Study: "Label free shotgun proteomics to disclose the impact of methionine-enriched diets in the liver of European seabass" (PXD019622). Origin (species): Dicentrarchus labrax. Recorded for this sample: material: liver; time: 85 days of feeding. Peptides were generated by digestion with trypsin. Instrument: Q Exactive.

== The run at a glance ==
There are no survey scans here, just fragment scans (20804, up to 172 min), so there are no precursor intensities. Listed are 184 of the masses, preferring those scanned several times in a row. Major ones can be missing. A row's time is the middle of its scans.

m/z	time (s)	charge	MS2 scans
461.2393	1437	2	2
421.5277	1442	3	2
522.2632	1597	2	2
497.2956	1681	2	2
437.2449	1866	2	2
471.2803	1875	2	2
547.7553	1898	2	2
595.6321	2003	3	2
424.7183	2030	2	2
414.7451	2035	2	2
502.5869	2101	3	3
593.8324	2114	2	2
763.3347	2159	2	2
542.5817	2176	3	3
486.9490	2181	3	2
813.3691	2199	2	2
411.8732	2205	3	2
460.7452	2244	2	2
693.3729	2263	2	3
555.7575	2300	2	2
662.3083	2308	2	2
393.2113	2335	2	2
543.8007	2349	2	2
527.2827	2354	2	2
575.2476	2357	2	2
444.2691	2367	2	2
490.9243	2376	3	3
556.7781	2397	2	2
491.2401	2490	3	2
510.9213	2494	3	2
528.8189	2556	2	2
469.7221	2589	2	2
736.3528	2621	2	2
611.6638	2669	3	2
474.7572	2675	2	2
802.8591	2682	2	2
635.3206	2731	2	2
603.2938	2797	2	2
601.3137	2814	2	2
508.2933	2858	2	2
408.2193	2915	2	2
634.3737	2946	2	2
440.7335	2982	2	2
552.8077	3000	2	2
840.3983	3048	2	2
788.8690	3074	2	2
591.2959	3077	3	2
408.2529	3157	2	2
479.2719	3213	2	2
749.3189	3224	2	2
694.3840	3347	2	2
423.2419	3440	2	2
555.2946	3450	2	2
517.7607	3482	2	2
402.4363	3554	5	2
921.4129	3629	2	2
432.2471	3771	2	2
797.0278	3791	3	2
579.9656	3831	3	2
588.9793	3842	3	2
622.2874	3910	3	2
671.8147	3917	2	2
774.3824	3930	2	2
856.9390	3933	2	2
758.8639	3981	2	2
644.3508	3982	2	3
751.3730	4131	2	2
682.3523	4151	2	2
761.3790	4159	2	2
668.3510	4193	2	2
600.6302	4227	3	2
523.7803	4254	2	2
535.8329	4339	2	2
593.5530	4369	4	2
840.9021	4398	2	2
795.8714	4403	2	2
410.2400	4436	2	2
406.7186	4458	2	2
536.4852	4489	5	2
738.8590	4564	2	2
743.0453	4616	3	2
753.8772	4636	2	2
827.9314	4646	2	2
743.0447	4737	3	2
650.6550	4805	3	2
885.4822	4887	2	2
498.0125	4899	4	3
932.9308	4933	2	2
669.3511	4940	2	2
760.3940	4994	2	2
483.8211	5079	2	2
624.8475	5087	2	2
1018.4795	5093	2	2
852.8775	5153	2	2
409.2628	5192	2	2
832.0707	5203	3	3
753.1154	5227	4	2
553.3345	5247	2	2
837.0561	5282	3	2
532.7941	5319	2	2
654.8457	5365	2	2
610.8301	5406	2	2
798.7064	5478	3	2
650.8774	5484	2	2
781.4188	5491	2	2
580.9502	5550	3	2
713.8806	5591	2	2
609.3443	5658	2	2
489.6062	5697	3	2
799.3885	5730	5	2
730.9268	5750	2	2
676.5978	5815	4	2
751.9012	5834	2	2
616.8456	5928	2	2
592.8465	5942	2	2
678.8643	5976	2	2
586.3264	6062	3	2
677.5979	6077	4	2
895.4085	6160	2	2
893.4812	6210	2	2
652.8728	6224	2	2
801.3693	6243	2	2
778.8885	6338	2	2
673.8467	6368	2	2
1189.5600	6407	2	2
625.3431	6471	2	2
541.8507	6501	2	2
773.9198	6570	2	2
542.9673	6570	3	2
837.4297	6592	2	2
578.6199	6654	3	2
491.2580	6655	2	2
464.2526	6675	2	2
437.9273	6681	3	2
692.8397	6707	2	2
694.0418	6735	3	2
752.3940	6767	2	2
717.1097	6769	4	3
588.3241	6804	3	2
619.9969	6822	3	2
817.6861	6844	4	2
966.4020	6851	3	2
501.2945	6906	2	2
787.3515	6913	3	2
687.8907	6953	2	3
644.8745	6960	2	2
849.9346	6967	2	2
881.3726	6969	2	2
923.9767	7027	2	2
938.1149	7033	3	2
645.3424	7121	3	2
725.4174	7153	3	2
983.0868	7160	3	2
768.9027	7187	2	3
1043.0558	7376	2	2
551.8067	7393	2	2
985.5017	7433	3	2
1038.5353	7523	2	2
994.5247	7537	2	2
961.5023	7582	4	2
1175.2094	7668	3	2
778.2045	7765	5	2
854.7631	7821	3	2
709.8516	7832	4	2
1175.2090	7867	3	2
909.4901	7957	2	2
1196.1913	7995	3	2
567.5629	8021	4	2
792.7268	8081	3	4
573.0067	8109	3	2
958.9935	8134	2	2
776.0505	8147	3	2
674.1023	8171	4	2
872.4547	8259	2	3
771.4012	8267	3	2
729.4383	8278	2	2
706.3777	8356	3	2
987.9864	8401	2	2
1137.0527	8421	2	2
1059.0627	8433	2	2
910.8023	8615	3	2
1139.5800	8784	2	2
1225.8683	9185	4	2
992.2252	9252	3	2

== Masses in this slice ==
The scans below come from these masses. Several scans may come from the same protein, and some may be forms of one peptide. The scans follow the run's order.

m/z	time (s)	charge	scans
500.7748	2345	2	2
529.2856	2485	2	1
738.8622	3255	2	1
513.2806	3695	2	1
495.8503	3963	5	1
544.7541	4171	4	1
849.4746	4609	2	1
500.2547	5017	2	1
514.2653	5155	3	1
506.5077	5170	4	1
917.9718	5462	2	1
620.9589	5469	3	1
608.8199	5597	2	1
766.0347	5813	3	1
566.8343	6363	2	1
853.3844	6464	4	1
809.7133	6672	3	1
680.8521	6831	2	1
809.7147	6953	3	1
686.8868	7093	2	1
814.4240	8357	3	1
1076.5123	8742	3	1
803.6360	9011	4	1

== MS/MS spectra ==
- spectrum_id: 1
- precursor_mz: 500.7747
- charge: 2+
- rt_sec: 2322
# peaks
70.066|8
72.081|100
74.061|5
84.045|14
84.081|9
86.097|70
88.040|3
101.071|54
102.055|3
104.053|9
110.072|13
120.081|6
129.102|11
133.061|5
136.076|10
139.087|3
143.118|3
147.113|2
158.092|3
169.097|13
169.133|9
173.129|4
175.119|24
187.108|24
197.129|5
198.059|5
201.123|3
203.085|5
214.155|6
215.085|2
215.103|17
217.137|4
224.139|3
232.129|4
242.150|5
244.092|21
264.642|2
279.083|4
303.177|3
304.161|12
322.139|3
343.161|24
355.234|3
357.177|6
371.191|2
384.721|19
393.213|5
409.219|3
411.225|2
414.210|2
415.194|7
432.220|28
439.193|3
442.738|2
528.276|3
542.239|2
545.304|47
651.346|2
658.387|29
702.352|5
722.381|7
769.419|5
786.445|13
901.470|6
Possible peptides: {"VDQLLQER": "99%"}
Protein: Sulfotransferase (sult3st1, A0A8C4E6I1)
Annotated peaks: 72.081: imm. V, 86.097: imm. L/I, 101.071: imm. Q, 545.304: y4+, 658.387: y5+, 432.220: y3+, 175.119: y1+, 187.108: a2+, 343.161: b3+, 244.092: internal DQ, 384.721: y6-H2O++, 215.103: b2+, 84.045: imm. E-H2O, 786.445: y6+, 304.161: y2+, 415.194: y3-NH3+, 901.470: y7+, 214.155: internal QL-CO, 357.177: internal DQL, 242.150: internal QL, 769.419: y6-NH3+, 102.055: imm. E, 355.234: internal QLL, 158.092: y1-NH3+, 88.040: imm. D, 528.276: y4-NH3+, 371.191: internal LQE, 264.642: y4-NH3++, 414.210: y3-H2O+

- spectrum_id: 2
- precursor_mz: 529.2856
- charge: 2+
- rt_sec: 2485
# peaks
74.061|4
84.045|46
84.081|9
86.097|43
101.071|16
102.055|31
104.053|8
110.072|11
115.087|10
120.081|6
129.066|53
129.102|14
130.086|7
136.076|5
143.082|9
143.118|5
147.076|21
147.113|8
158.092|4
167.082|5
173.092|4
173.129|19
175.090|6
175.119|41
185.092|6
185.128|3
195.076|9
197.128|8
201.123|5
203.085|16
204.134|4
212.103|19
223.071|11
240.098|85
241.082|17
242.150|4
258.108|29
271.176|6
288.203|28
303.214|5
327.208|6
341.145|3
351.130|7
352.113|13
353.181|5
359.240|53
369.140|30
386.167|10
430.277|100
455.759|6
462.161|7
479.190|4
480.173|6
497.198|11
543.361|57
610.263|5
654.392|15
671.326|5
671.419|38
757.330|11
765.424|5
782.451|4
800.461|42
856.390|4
Possible peptides: {"EQEQLAALR": "99%"}
Protein: ATPase inhibitor, mitochondrial (atp5if1b, A0A8P4KCX9)
Annotated peaks: 430.277: y4+, 240.098: b2-H2O+, 543.361: y5+, 359.240: y3+, 84.045: imm. E-H2O, 86.097: imm. L/I, 800.461: y7+, 175.119: y1+, 671.419: y6+, 102.055: a1+, 369.140: b3-H2O+, 258.108: b2+, 288.203: y2+, 241.082: b2-NH3+, 101.071: imm. Q, 654.392: y6-NH3+, 497.198: b4-H2O+, 115.087: internal AA-CO, 386.167: internal QEQ, 143.082: internal AA, 455.759: y8-H2O++, 271.176: y2-NH3+, 242.150: internal QL, 158.092: y1-NH3+, 782.451: y7-H2O+, 185.128: internal LA

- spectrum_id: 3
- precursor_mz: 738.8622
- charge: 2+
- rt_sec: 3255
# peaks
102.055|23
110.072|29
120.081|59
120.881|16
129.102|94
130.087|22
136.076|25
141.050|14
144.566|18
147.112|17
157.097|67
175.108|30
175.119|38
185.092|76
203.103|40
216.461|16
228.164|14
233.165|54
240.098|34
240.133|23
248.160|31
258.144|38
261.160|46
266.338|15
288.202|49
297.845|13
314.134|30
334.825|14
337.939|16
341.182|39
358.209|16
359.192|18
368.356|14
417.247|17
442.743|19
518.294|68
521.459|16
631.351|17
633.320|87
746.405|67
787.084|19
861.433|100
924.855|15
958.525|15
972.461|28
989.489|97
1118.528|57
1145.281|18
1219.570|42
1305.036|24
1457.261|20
Possible peptides: {"GVTTEQDIDTEIR": "99%"}
Protein: Double-strand break repair protein (mre11a, A0A8C4GTU0)
Annotated peaks: 861.433: y7+, 989.489: y8+, 129.102: a2+, 633.320: y5+, 185.092: internal TT-H2O, 518.294: y4+, 746.405: y6+, 157.097: b2+, 1118.528: y9+, 288.202: y2+, 1219.570: y10+, 203.103: internal TT, 341.182: b4-H2O+, 175.119: y1+, 258.144: b3+, 175.108: internal TT-CO, 972.461: y8-NH3+, 102.055: imm. E, 240.133: b3-H2O+, 359.192: b4+, 417.247: y3+

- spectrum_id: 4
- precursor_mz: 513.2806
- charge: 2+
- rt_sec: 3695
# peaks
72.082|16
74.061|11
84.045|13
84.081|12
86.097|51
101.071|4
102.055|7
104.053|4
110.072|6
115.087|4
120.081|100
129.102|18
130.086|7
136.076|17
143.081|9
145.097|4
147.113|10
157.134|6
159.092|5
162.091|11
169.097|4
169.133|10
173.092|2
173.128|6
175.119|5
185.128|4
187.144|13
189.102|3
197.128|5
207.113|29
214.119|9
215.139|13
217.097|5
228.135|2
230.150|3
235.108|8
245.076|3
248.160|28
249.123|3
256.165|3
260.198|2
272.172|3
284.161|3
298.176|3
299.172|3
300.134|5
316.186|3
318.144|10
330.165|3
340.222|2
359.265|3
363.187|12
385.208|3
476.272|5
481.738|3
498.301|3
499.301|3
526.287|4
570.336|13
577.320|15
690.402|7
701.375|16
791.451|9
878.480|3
Possible peptides: {"FSTLTLDTK": "99%"}
Protein: Leukotriene A(4) hydrolase (lta4h, A0A8P4G1J4)
Annotated peaks: 120.081: imm. F, 86.097: imm. L/I, 207.113: a2+, 248.160: y2+, 129.102: y1-H2O+, 577.320: y5+, 187.144: internal TL-CO, 215.139: internal TL, 363.187: y3+, 84.081: imm. K-NH3, 74.061: imm. T, 147.113: y1+, 318.144: b3-H2O+, 791.451: y7+, 235.108: b2+, 130.086: y1-NH3+, 690.402: y6+, 217.097: b2-H2O+, 197.128: internal TL-H2O, 476.272: y4+, 330.165: internal TLD, 298.176: internal TLT-H2O, 878.480: y8+, 230.150: y2-H2O+, 316.186: internal TLT

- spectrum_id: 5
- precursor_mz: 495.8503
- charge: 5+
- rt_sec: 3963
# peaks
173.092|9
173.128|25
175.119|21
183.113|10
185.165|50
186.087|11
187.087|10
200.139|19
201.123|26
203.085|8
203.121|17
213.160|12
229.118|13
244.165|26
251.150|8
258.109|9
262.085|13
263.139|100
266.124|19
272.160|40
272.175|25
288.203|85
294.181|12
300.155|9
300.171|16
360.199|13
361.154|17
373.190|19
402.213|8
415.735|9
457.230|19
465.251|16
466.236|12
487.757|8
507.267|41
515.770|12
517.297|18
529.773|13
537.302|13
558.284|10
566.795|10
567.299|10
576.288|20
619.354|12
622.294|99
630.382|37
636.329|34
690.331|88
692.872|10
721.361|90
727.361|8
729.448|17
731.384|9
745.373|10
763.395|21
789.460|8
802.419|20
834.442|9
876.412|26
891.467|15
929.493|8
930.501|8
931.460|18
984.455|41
Possible peptides: {"AGHLQHTIAEGQAMVEAGHFAATK": "90%"}
Protein: Spectrin beta chain (A0A8C4HT83)
Annotated peaks: 507.267: b5+, 802.419: y8+, 373.190: b7++, 266.124: b3+, 457.230: y9-H2O++, 931.460: y9+, 465.251: b9++, 529.773: b10++, 537.302: y5+, 515.770: y10++, 466.236: y9++, 745.373: b7+, 558.284: b11++, 731.384: y7+, 930.501: b9+ 13C, 727.361: b7-H2O+, 929.493: b9+
Apparently also in the isolation window: TGLVDFANR (2+, m/z 496.76): 175.119: y1+, 272.160: b3+, 360.199: y3+, 622.294: y5+, 721.361: y6+, 834.442: y7+, 891.467: y8+

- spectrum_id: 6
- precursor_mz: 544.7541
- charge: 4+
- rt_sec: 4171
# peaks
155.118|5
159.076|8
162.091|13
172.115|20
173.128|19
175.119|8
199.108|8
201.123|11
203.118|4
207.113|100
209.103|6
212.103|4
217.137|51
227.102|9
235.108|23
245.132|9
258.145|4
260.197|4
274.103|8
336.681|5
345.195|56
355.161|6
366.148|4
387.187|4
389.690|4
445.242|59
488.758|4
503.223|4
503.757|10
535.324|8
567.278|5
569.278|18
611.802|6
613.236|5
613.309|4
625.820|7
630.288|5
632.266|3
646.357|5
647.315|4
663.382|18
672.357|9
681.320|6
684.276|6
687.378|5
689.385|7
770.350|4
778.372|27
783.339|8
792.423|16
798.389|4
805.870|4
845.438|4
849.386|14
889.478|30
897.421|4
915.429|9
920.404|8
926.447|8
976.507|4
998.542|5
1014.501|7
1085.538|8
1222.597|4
Possible peptides: {"SFMISADMAHAVHPNYQEK": "99%"}
Protein: Aspartyl aminopeptidase (dnpep, A0A8C4I9X2)
Annotated peaks: 207.113: a2+, 778.372: y6+, 235.108: b2+, 849.386: y15++, 915.429: y7+, 274.103: internal SAD, 1085.538: y9+, 1014.501: y8+, 611.802: y10++, 681.320: y5+, 567.278: y4+, 258.145: y2-H2O+, 389.690: y6++, 805.870: y14++, 897.421: y7-H2O+, 770.350: y13++, 387.187: y3-NH3+, 503.223: internal PNYQ, 647.315: y11++, 1222.597: y10+, 366.148: b3+, 632.266: internal PNYQE

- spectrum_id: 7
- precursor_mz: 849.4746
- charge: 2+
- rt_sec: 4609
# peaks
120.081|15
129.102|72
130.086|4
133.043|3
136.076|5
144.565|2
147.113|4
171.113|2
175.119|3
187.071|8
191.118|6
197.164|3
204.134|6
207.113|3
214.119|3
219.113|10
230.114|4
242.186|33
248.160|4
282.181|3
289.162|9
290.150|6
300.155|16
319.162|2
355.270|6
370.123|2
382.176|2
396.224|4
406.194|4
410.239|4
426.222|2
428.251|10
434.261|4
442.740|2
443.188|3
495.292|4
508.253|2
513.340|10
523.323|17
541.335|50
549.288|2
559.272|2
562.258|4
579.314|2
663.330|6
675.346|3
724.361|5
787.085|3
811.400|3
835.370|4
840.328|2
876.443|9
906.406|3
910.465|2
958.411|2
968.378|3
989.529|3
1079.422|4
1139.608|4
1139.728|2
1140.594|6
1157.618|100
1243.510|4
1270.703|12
Possible peptides: {"GELKIPAINVNDSVTK": "99%"}
Protein: adenosylhomocysteinase (ahcy, A0A8C4GPH7)
Annotated peaks: 1157.618: y11+, 129.102: y1-H2O+, 541.335: b5+, 242.186: internal LK, 523.323: b5-H2O+, 300.155: b3+, 1270.703: y12+, 428.251: b4+, 513.340: a5+, 876.443: y8+, 187.071: b2+, 663.330: y6+, 355.270: internal LKI, 1140.594: y11-NH3+, 147.113: y1+, 410.239: b4-H2O+, 1139.608: y11-H2O+, 434.261: y4+, 396.224: internal PAIN, 248.160: y2+, 495.292: internal PAINV, 130.086: y1-NH3+, 443.188: internal NVND, 282.181: internal IPA, 989.529: y9+, 214.119: internal NV, 579.314: y11++, 549.288: y5+

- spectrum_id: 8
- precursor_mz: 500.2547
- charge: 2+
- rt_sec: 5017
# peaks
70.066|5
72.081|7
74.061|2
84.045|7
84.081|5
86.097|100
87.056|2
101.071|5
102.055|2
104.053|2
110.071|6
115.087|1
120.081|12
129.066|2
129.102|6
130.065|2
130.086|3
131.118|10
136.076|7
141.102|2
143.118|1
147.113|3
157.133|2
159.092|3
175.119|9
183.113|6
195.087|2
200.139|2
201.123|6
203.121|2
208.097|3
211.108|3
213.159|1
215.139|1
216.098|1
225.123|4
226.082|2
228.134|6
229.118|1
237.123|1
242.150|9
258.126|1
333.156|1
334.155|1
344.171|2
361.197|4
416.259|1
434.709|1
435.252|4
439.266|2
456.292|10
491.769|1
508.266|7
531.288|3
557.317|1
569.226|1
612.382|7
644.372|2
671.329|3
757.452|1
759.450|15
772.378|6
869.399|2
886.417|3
Possible peptides: {"INTYFWR": "99%"}
Protein: Inter-alpha-trypsin inhibitor heavy chain H3 (ITIH3, E6ZFW4)
Annotated peaks: 86.097: imm. L/I, 120.081: imm. F, 175.119: y1+, 508.266: y3+, 136.076: imm. Y, 228.134: b2+, 772.378: y5+, 361.197: y2+, 671.329: y4+, 159.092: imm. W, 211.108: b2-NH3+, 886.417: y6+, 344.171: y2-NH3+, 87.056: imm. N, 200.139: a2+, 869.399: y6-NH3+, 74.061: imm. T, 216.098: internal NT, 434.709: y6-H2O++, 334.155: internal FW

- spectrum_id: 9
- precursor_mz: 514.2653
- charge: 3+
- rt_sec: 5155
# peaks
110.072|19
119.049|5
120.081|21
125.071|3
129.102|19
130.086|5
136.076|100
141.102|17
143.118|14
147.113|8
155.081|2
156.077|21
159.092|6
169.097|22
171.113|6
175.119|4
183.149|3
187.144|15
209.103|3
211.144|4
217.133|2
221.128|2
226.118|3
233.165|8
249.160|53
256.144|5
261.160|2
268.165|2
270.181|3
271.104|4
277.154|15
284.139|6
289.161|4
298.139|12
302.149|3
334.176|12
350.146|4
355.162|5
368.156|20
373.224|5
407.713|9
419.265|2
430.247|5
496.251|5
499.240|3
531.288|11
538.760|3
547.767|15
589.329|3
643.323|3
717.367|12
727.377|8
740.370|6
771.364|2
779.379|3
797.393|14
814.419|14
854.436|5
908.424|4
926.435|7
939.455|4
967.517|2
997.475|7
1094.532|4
Possible peptides: {"YLGLPAEGPFKPDH": "99%"}
Protein: adenosylhomocysteinase (ahcy, A0A8C4GPH7)
Annotated peaks: 136.076: imm. Y, 249.160: a2+, 169.097: internal PA, 156.077: y1+, 120.081: imm. F, 368.156: y3+, 110.072: imm. H, 141.102: internal PA-CO, 547.767: y10++, 277.154: b2+, 797.393: y7+, 143.118: internal LG-CO, 334.176: b3+, 298.139: internal PAE, 926.435: y8+, 997.475: y9+, 740.370: y6+, 171.113: internal LG, 496.251: y4+, 430.247: internal GPFK, 373.224: internal PFK, 355.162: internal PAEG, 350.146: y3-H2O+, 211.144: internal LP, 1094.532: y10+, 271.104: y2+, 908.424: y8-H2O+, 302.149: internal GPF, 538.760: y10-H2O++, 779.379: y7-H2O+, 643.323: y5+, 499.240: y9++, 183.149: internal LP-CO, 155.081: internal GP, 268.165: internal GLP

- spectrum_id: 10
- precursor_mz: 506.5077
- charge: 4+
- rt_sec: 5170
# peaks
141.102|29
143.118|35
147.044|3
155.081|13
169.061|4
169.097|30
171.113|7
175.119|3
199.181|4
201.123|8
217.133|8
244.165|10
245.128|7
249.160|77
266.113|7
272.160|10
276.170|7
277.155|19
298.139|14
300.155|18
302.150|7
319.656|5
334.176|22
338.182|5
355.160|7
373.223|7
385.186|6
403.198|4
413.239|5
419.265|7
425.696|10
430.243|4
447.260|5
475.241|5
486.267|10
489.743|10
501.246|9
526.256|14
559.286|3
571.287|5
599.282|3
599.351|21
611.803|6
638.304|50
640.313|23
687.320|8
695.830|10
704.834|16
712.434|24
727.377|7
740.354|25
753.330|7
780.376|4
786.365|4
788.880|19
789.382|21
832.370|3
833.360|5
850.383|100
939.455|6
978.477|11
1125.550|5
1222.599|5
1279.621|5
Against scan 9, this peptide measures about 482.23 Da heavier. Recurring here: scan 9's b2+ and b3+. Shifted by that mass: scan 9's y1+ to 638.304 (y4+ here), y2+ to 753.330 (y5+ here), y3+ to 850.383 (y6+ here), y4+ to 978.477 (y7+ here), y5+ to 1125.550 (y8+ here).
Possible peptides: {"YLGLPAEGPFKPDHYRY": "99%"}
Protein: adenosylhomocysteinase (ahcy, A0A8C4GPH7)
Annotated peaks: 850.383: y6+, 249.160: a2+, 638.304: y4+, 143.118: internal LG-CO, 169.097: internal PA, 141.102: internal PA-CO, 740.354: y12++, 640.313: y10++, 334.176: b3+, 789.382: y13++ 13C, 788.880: y13++, 277.155: b2+, 704.834: y11++, 526.256: y13+++, 298.139: internal PAE, 155.081: internal GP, 978.477: y7+, 695.830: y11-H2O++, 489.743: y7++, 425.696: y6++, 501.246: y3+, 217.133: internal PF-CO, 373.223: internal PFK, 419.265: a4+, 302.150: internal GPF, 245.128: internal PF, 171.113: internal LG, 276.170: internal FK, 355.160: internal PAEG, 753.330: y5+, 611.803: y9++, 1279.621: y10+, 447.260: b4+, 338.182: y2+, 1125.550: y8+, 319.656: y4++, 1222.599: y9+, 833.360: y6-NH3+, 430.243: internal GPFK, 832.370: y6-H2O+, 599.282: internal PAEGPF

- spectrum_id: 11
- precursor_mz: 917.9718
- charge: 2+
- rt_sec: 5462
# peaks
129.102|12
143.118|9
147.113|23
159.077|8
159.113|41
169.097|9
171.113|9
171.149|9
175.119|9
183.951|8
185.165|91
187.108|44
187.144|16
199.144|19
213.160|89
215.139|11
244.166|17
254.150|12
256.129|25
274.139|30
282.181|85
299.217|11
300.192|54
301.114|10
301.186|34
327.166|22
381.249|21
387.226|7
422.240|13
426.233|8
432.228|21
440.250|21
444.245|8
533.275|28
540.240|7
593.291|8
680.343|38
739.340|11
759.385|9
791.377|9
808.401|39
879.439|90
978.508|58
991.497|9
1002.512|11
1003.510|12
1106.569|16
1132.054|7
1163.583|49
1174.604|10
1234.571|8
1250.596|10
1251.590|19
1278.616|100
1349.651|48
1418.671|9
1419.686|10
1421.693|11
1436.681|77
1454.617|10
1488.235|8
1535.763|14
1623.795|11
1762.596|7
Possible peptides: {"IVSVSAN[+0.9840]GQVAQFTMGPK": "99%"}
Protein: Leukotriene A(4) hydrolase (lta4h, A0A8P4G1J4)
Annotated peaks: 1278.616: y12+, 185.165: a2+, 879.439: y8+, 213.160: b2+, 282.181: b3-H2O+, 1436.681: y14+, 978.508: y9+, 300.192: b3+, 1163.583: y11+, 1349.651: y13+, 187.108: internal VS, 159.113: internal VS-CO, 808.401: y7+, 680.343: y6+, 301.186: y3+, 274.139: internal SVS, 533.275: y5+, 256.129: internal SVS-H2O, 147.113: y1+, 381.249: b4-H2O+, 432.228: y4+, 244.166: y2+, 1106.569: y10+, 1535.763: y15+, 129.102: y1-H2O+, 1419.686: y14-H2O+ 13C, 301.114: internal N[+0.9840]GQ, 1418.671: y14-H2O+, 169.097: internal VS-H2O, 171.113: internal VA, 143.118: internal VA-CO, 791.377: y7-NH3+, 159.077: internal SA

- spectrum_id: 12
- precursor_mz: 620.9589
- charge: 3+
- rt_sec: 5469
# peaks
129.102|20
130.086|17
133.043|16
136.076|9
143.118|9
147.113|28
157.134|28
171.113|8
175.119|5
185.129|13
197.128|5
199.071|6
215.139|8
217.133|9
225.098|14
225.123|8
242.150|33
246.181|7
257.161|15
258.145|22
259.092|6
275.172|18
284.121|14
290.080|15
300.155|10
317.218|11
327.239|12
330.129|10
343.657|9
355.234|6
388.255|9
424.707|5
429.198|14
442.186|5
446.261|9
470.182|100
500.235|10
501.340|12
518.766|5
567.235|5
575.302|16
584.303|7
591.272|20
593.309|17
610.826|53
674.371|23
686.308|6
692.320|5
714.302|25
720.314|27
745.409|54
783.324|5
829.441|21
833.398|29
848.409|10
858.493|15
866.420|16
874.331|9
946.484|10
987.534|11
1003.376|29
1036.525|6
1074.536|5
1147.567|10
Possible peptides: {"HSMNPFC[+57.0215]EIAVEEAVK": "99%"}
Protein: Electron transfer flavoprotein subunit beta (A0A8C4DI77)
Annotated peaks: 470.182: b4+, 745.409: y7+, 1003.376: b8+, 147.113: y1+, 157.134: internal IA-CO, 714.302: b6+, 674.371: y6+, 129.102: y1-H2O+, 130.086: y1-NH3+, 133.043: imm. C(cam), 575.302: y5+, 858.493: y8+, 290.080: internal C[+57.0215]E, 225.098: b2+, 429.198: internal AVEE, 284.121: b5++, 185.129: internal IA, 987.534: y9+, 317.218: y3+, 330.129: internal EEA, 1147.567: y10+, 300.155: internal AVE, 446.261: y4+, 143.118: internal AV-CO, 874.331: b7+, 171.113: internal AV, 246.181: y2+, 259.092: internal EE, 686.308: a6+, 567.235: b5+, 442.186: a4+

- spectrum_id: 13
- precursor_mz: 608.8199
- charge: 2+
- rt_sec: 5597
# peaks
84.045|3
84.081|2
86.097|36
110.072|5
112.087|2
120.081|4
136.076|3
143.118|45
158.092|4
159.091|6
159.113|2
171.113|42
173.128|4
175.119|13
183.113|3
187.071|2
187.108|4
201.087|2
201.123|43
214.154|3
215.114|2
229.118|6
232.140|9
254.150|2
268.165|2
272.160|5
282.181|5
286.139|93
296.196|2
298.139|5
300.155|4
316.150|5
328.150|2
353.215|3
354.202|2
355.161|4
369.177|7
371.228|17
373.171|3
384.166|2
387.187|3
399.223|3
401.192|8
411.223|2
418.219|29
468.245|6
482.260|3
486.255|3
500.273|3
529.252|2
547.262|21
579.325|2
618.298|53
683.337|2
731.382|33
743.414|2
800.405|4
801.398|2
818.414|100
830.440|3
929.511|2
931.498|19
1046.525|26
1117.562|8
Possible peptides: {"VADISLAEWGR": "99%"}
Protein: adenosylhomocysteinase (ahcy, A0A8C4GPH7)
Annotated peaks: 818.414: y7+, 286.139: b3+, 618.298: y5+, 143.118: a2+, 201.123: internal IS, 171.113: b2+, 86.097: imm. L/I, 731.382: y6+, 418.219: y3+, 1046.525: y9+, 547.262: y4+, 931.498: y8+, 371.228: a4+, 175.119: y1+, 232.140: y2+, 1117.562: y10+, 401.192: y3-NH3+, 159.091: imm. W, 229.118: internal DI, 468.245: b5-H2O+, 272.160: internal SLA, 298.139: internal DIS-H2O, 316.150: internal DIS, 173.128: internal IS-CO, 800.405: y7-H2O+, 158.092: y1-NH3+, 300.155: internal ADI, 183.113: internal IS-H2O, 486.255: b5+, 84.045: imm. E-H2O, 387.187: internal ADIS, 399.223: b4+, 215.114: y2-NH3+, 187.071: internal AD, 112.087: imm. R-NH3, 254.150: internal SLA-H2O, 201.087: internal AE, 529.252: y4-H2O+

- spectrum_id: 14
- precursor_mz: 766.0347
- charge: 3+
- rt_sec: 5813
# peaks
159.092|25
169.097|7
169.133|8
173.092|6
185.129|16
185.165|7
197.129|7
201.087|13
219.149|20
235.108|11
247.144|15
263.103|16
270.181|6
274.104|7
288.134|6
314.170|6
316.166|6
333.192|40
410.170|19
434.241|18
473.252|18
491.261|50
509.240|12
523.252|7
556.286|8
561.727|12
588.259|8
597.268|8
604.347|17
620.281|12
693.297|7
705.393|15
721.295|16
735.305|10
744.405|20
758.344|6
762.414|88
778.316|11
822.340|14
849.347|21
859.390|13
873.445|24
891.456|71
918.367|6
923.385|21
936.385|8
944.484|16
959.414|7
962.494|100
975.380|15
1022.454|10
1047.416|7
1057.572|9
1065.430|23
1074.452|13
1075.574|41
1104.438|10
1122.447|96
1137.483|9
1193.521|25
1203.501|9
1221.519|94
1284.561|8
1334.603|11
Possible peptides: {"FDYTGHGASEGVLAEGTIGTWK": "99%"}
Protein: Palmitoyl-protein thioesterase ABHD10, mitochondrial (A0A8P4KE15)
Annotated peaks: 962.494: y9+, 1122.447: b11+, 1221.519: b12+, 762.414: y7+, 891.456: y8+, 491.261: y4+, 1075.574: y10+, 333.192: y2+, 159.092: imm. W, 1193.521: a12+, 873.445: y8-H2O+, 1065.430: b10+, 849.347: b8+, 744.405: y7-H2O+, 473.252: y4-H2O+, 434.241: y3+, 604.347: y5+, 944.484: y9-H2O+, 721.295: b6+, 263.103: b2+, 185.129: internal LA, 705.393: y6+, 201.087: internal AE, 561.727: b11++, 778.316: b7+, 1334.603: b13+, 235.108: a2+, 1104.438: b11-H2O+, 1057.572: y10-H2O+, 1203.501: b12-H2O+, 936.385: b9+, 1047.416: b10-H2O+, 693.297: a6+, 274.104: internal SEG, 173.092: internal AE-CO, 288.134: internal TW, 918.367: b9-H2O+, 316.166: y2-NH3+, 270.181: internal GVL, 314.170: internal LAE

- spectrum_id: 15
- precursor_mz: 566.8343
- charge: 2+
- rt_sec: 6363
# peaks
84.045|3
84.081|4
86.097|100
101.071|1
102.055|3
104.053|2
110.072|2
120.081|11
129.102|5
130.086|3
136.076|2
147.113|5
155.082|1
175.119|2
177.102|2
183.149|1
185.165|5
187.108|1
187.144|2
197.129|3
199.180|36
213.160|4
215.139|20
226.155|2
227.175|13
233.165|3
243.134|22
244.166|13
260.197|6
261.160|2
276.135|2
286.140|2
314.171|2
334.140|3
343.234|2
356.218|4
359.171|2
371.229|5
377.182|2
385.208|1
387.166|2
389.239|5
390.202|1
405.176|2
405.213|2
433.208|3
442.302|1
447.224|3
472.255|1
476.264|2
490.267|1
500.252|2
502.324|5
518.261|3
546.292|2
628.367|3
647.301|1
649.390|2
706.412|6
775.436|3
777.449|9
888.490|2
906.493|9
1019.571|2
Possible peptides: {"LLEAGFIELK": "99%"}
Protein: Aspartyl aminopeptidase (dnpep, A0A8C4I9X2)
Annotated peaks: 86.097: imm. L/I, 199.180: a2+, 243.134: internal LE, 215.139: internal LE-CO, 227.175: b2+, 120.081: imm. F, 906.493: y8+, 777.449: y7+, 706.412: y6+, 260.197: y2+, 129.102: y1-H2O+, 147.113: y1+, 371.229: y3-H2O+, 389.239: y3+, 502.324: y4+, 84.081: imm. K-NH3, 356.218: b3+, 233.165: internal FI-CO, 447.224: internal GFIE, 102.055: imm. E, 84.045: imm. E-H2O, 130.086: y1-NH3+, 888.490: y8-H2O+, 261.160: internal FI, 405.176: internal EAGF, 1019.571: y9+, 276.135: internal AGF, 649.390: y5+, 314.171: internal LEA, 390.202: internal FIE

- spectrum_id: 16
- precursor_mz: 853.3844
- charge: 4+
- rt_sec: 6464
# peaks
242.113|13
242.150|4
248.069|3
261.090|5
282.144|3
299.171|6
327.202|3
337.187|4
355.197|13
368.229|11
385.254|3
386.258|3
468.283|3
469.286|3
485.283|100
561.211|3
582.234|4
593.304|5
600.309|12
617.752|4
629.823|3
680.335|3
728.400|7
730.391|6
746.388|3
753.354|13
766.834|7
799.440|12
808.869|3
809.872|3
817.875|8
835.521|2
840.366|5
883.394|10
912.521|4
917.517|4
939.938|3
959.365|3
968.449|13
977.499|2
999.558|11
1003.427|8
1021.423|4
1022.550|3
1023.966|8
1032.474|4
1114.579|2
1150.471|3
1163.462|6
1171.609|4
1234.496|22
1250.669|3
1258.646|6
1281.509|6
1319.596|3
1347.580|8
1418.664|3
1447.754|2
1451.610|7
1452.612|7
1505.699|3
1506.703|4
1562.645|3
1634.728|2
Possible peptides: {"LDNLHSC[+57.0215]YC[+57.0215]ALQGLMESC[+57.0215]SGDSLAKDPNVR": "99%"}
Protein: Aspartyl aminopeptidase (dnpep, A0A8C4I9X2)
Annotated peaks: 485.283: y4+, 1234.496: b10+, 753.354: y14++, 968.449: y18++, 799.440: y7+, 600.309: y5+, 999.558: y9+, 883.394: y16++, 1347.580: b11+, 1023.966: y19-NH3++, 817.875: y15++, 1003.427: b8+, 766.834: b13++, 728.400: y6+, 1258.646: y12+, 299.171: internal LQG, 1163.462: b9+, 261.090: internal ME, 840.366: b7+, 593.304: b5+, 1032.474: y19++, 1171.609: y11+, 912.521: y8+, 582.234: b9++, 617.752: b10++, 242.150: internal LQ, 1506.703: y14+ 13C, 680.335: b6+, 1505.699: y14+, 248.069: internal SC[+57.0215], 939.938: y17++, 629.823: y12++, 808.869: y15-H2O++, 1418.664: y13+, 1114.579: y10+, 1634.728: y15+

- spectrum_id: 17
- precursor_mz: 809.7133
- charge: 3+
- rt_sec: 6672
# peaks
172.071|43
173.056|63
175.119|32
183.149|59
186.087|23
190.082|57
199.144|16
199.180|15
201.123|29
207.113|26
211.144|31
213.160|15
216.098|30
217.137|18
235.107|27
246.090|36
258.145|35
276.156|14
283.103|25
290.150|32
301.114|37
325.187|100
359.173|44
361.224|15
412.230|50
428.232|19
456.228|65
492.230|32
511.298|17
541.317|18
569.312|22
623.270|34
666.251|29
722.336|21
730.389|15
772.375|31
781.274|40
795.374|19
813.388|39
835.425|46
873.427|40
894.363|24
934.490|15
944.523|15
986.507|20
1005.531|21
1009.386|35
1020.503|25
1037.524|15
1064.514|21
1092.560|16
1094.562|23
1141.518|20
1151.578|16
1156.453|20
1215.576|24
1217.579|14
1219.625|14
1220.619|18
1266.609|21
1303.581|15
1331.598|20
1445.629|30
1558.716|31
Possible peptides: {"DGQPLNMILDDGGDLTNM[+15.9949]VHQK": "90%"}
Protein: adenosylhomocysteinase (ahcy, A0A8C4GPH7)
Annotated peaks: 325.187: internal PLN, 456.228: internal PLNM, 173.056: b2+, 412.230: y3+, 359.173: internal LNM, 873.427: y7+, 301.114: b3+, 258.145: y2-NH3+, 1558.716: y14+, 772.375: y6+, 1445.629: y13+, 283.103: b3-H2O+, 1215.576: y11+, 1094.562: y10-CH4SO+, 569.312: internal PLNMI, 1266.609: y12-CH4SO+, 986.507: y8+, 511.298: y4+, 1151.578: y11-CH4SO+

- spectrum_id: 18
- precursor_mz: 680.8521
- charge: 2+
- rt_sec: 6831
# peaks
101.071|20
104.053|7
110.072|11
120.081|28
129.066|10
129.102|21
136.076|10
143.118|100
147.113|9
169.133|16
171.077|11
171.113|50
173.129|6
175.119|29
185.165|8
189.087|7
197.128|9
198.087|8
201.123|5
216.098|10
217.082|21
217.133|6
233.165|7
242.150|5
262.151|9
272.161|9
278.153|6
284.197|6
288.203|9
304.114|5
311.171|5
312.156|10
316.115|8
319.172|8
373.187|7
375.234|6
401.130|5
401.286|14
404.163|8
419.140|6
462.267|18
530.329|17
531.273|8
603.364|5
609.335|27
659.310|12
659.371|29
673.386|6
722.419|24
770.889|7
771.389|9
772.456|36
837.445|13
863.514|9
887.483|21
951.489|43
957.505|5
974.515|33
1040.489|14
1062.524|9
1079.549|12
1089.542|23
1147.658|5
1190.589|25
Possible peptides: {"GITDSDLEEILR": "99%"}
Protein: ATP-binding cassette, sub-family D (ALD), member 1 (abcd1, A0A8P4KM25)
Annotated peaks: 143.118: a2+, 171.113: b2+, 772.456: y6+, 974.515: y8+, 659.371: y5+, 175.119: y1+, 1190.589: y10+, 1089.542: y9+, 217.082: internal TD, 887.483: y7+, 530.329: y4+, 401.286: y3+, 272.161: b3+, 288.203: y2+, 189.087: internal TD-CO, 419.140: internal TDSD, 304.114: internal TDS

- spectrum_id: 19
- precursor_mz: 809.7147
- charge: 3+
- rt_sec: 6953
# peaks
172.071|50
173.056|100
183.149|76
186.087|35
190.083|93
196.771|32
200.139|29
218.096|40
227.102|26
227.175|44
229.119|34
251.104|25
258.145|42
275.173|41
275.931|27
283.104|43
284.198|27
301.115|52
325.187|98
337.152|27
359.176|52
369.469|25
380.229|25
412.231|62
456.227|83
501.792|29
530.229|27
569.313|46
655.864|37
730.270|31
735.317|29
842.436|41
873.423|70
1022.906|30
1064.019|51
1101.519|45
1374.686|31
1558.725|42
The same precursor as scan 17, but 5 min later. Shared peaks include that scan's b2+, b3+, y3+, y7+ and y14+.
Possible peptides: {"DGQPLNMILDDGGDLTNM[+15.9949]VHQK": "90%"}
Protein: adenosylhomocysteinase (ahcy, A0A8C4GPH7)
Annotated peaks: 173.056: b2+, 325.187: internal PLN, 456.227: internal PLNM, 873.423: y7+, 412.231: y3+, 301.115: b3+, 359.176: internal LNM, 1064.019: y19++, 569.313: internal PLNMI, 1101.519: y9+, 283.104: b3-H2O+, 258.145: y2-NH3+, 1558.725: y14+, 275.173: y2+

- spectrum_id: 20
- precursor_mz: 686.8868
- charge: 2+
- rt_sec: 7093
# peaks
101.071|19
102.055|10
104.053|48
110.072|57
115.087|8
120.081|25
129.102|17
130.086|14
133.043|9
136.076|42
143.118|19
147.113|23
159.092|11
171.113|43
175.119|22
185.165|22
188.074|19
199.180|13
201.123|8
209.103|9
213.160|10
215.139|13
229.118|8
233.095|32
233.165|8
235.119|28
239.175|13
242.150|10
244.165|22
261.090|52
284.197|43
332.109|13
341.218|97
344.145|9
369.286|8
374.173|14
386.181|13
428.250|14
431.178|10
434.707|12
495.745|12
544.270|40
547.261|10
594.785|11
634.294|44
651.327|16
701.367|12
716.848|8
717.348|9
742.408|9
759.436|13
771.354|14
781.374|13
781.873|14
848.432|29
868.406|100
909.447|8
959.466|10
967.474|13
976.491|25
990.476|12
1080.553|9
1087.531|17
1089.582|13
Possible peptides: {"IGLIQFC[+57.0215]LSPPK": "99%"}
Protein: T-complex protein 1 subunit delta (cct4, A0A8C4GZ95)
Annotated peaks: 341.218: y3+, 171.113: b2+, 284.197: b3+, 848.432: y7+, 976.491: y8+, 120.081: imm. F, 147.113: y1+, 244.165: y2+, 143.118: a2+, 101.071: imm. Q, 129.102: y1-H2O+, 130.086: y1-NH3+, 428.250: y4+, 1089.582: y9+, 701.367: y6+, 959.466: y8-NH3+, 133.043: imm. C(cam)

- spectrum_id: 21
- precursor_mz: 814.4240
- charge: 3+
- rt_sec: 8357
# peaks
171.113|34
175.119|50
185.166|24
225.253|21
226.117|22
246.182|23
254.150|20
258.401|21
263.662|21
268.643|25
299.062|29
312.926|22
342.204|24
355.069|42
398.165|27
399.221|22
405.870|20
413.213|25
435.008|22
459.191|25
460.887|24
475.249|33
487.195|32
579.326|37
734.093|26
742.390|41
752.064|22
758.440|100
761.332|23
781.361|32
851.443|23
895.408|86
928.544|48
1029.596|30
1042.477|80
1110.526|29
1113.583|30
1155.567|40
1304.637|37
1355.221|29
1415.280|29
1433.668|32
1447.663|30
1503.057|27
Possible peptides: {"HGIC[+57.0215]VVDNFLGAETGLGILDNVK": "90%"}
Protein: hypoxia-inducible factor-proline dioxygenase (egln1a, A0A8C4IKI5)
Annotated peaks: 758.440: y7+, 895.408: b8+, 1042.477: b9+, 928.544: y9+, 1155.567: b10+, 475.249: y4+, 781.361: b7+, 1029.596: y10+, 342.204: y6-H2O++, 246.182: y2+, 399.221: internal GILD

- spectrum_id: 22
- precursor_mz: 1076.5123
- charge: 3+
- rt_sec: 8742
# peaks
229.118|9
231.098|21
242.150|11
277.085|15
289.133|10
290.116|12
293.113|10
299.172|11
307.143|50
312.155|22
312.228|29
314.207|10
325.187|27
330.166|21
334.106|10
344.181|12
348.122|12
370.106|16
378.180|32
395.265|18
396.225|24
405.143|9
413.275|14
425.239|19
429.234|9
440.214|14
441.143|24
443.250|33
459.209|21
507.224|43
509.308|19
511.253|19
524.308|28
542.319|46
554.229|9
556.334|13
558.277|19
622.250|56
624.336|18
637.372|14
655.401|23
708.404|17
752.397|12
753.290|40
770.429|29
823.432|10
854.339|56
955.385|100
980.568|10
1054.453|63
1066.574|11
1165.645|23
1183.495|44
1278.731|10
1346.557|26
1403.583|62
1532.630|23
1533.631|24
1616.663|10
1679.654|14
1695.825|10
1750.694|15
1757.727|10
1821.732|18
Possible peptides: {"VIVTEIDPINALQAAM[+15.9949]EGYEVTTMDEAC[+57.0215]K": "99%"}
Protein: adenosylhomocysteinase (ahcy, A0A8C4GPH7)
Annotated peaks: 955.385: y8+, 1054.453: y9+, 1403.583: y12+, 622.250: y5+, 854.339: y7+, 307.143: y2+, 542.319: b5+, 1183.495: y10+, 507.224: y4+, 753.290: y6+, 443.250: internal IVTE, 378.180: y3+, 770.429: b7+, 312.228: b3+, 524.308: b5-H2O+, 325.187: internal PIN, 1346.557: y11+, 396.225: internal PINA, 1533.631: y13+ 13C, 1165.645: b11+, 655.401: b6+, 1532.630: y13+, 312.155: internal VTE-H2O, 231.098: internal TE, 330.166: internal VTE, 459.209: internal TEID, 509.308: internal PINAL, 1821.732: y16+, 395.265: b4-H2O+, 1750.694: y15+, 277.085: internal M[+15.9949]E, 413.275: b4+, 1679.654: y14+, 440.214: internal DPIN, 344.181: internal TEI, 348.122: internal AM[+15.9949]E, 290.116: y2-NH3+, 242.150: internal LQ, 299.172: internal INA, 289.133: y2-H2O+, 293.113: internal YE, 1278.731: b12+, 1757.727: y16-CH4SO+, 314.207: internal IVT, 334.106: internal M[+15.9949]EG, 980.568: b9+, 229.118: internal ID, 405.143: internal AM[+15.9949]EG

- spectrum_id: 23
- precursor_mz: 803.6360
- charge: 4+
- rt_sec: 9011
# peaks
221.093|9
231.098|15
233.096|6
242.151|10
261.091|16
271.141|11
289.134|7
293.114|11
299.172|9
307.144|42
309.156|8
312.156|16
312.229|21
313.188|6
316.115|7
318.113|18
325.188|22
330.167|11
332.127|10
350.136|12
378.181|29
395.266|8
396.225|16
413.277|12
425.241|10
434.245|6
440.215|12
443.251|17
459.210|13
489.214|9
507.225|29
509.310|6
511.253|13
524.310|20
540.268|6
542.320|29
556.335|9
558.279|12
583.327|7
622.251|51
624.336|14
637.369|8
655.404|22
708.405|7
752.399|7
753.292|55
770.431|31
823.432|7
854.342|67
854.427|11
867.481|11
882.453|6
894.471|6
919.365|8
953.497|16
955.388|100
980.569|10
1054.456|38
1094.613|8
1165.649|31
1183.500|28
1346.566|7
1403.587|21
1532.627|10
Compared with scan 22, the neutral mass is about 16.00 Da lighter. The peaks in common include that scan's y6+, y7+, y8+, y9+, y10+, y11+, y12+ and y13+.
Possible peptides: {"VIVTEIDPINALQAAMEGYEVTTMDEAC[+57.0215]K": "99%"}
Protein: adenosylhomocysteinase (ahcy, A0A8C4GPH7)
Annotated peaks: 955.388: y8+, 854.342: y7+, 753.292: y6+, 622.251: y5+, 307.144: y2+, 1054.456: y9+, 770.431: b7+, 1165.649: b11+, 507.225: y4+, 378.181: y3+, 542.320: b5+, 1183.500: y10+, 655.404: b6+, 325.188: internal PIN, 1403.587: y12+, 312.229: b3+, 524.310: b5-H2O+, 318.113: internal MEG, 443.251: internal IVTE, 261.091: internal ME, 396.225: internal PINA, 312.156: internal VTE-H2O, 231.098: internal TE, 459.210: internal TEID, 350.136: internal EGY, 413.277: b4+, 440.215: internal DPIN, 271.141: internal QAA, 293.114: internal YE, 867.481: b8+, 330.167: internal VTE, 1532.627: y13+, 980.569: b9+, 332.127: internal AME, 242.151: internal LQ, 299.172: internal INA, 221.093: internal GY, 489.214: y4-H2O+, 637.369: internal PINALQ, 1094.613: b10+, 395.266: b4-H2O+, 316.115: internal DEA, 1346.566: y11+, 289.134: y2-H2O+, 313.188: internal ALQ, 233.096: internal TM, 509.310: internal PINAL

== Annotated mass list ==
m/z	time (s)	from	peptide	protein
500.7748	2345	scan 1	VDQLLQER	sult3st1
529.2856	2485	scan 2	EQEQLAALR	atp5if1b
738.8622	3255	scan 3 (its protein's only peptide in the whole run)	GVTTEQDIDTEIR	mre11a (rests on one peptide)
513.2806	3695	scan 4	FSTLTLDTK	lta4h
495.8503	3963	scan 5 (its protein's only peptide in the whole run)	AGHLQHTIAEGQAMVEAGHFAATK	Spectrin beta chain (A0A8C4HT83) (rests on one peptide)
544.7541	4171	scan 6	SFMISADMAHAVHPNYQEK	dnpep
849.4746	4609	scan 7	GELKIPAINVNDSVTK	ahcy
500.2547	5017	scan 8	INTYFWR	ITIH3
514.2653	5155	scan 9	YLGLPAEGPFKPDH	ahcy
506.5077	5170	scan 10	YLGLPAEGPFKPDHYRY	ahcy
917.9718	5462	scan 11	IVSVSAN[+0.9840]GQVAQFTMGPK	lta4h
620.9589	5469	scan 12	HSMNPFC[+57.0215]EIAVEEAVK	Electron transfer flavoprotein subunit beta (A0A8C4DI77)
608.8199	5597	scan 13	VADISLAEWGR	ahcy
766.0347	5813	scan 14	FDYTGHGASEGVLAEGTIGTWK	Palmitoyl-protein thioesterase ABHD10, mitochondrial (A0A8P4KE15)
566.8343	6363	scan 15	LLEAGFIELK	dnpep
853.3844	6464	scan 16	LDNLHSC[+57.0215]YC[+57.0215]ALQGLMESC[+57.0215]SGDSLAKDPNVR	dnpep
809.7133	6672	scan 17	DGQPLNMILDDGGDLTNM[+15.9949]VHQK	ahcy
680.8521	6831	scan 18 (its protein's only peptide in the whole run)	GITDSDLEEILR	abcd1 (rests on one peptide)
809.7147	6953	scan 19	DGQPLNMILDDGGDLTNM[+15.9949]VHQK	ahcy
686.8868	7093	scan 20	IGLIQFC[+57.0215]LSPPK	cct4
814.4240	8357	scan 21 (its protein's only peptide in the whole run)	HGIC[+57.0215]VVDNFLGAETGLGILDNVK	egln1a (rests on one peptide)
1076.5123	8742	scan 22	VIVTEIDPINALQAAM[+15.9949]EGYEVTTMDEAC[+57.0215]K	ahcy
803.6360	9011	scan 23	VIVTEIDPINALQAAMEGYEVTTMDEAC[+57.0215]K	ahcy

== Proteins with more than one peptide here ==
- Scans 4 and 11: 2 peptides of Leukotriene A(4) hydrolase (lta4h, A0A8P4G1J4). These scans cover residues 47-55 and 59-76 of its 615 residues.
- Scans 6, 15 and 16: 3 peptides of Aspartyl aminopeptidase (dnpep, A0A8C4I9X2). These scans cover residues 72-81, 294-323 and 370-388 of its 505 residues.
- Scans 7, 9, 10, 13, 17, 19, 22 and 23: 6 peptides of adenosylhomocysteinase (ahcy, A0A8C4GPH7). These scans cover residues 9-19, 122-143, 172-187, 240-268 and 417-433 of its 433 residues.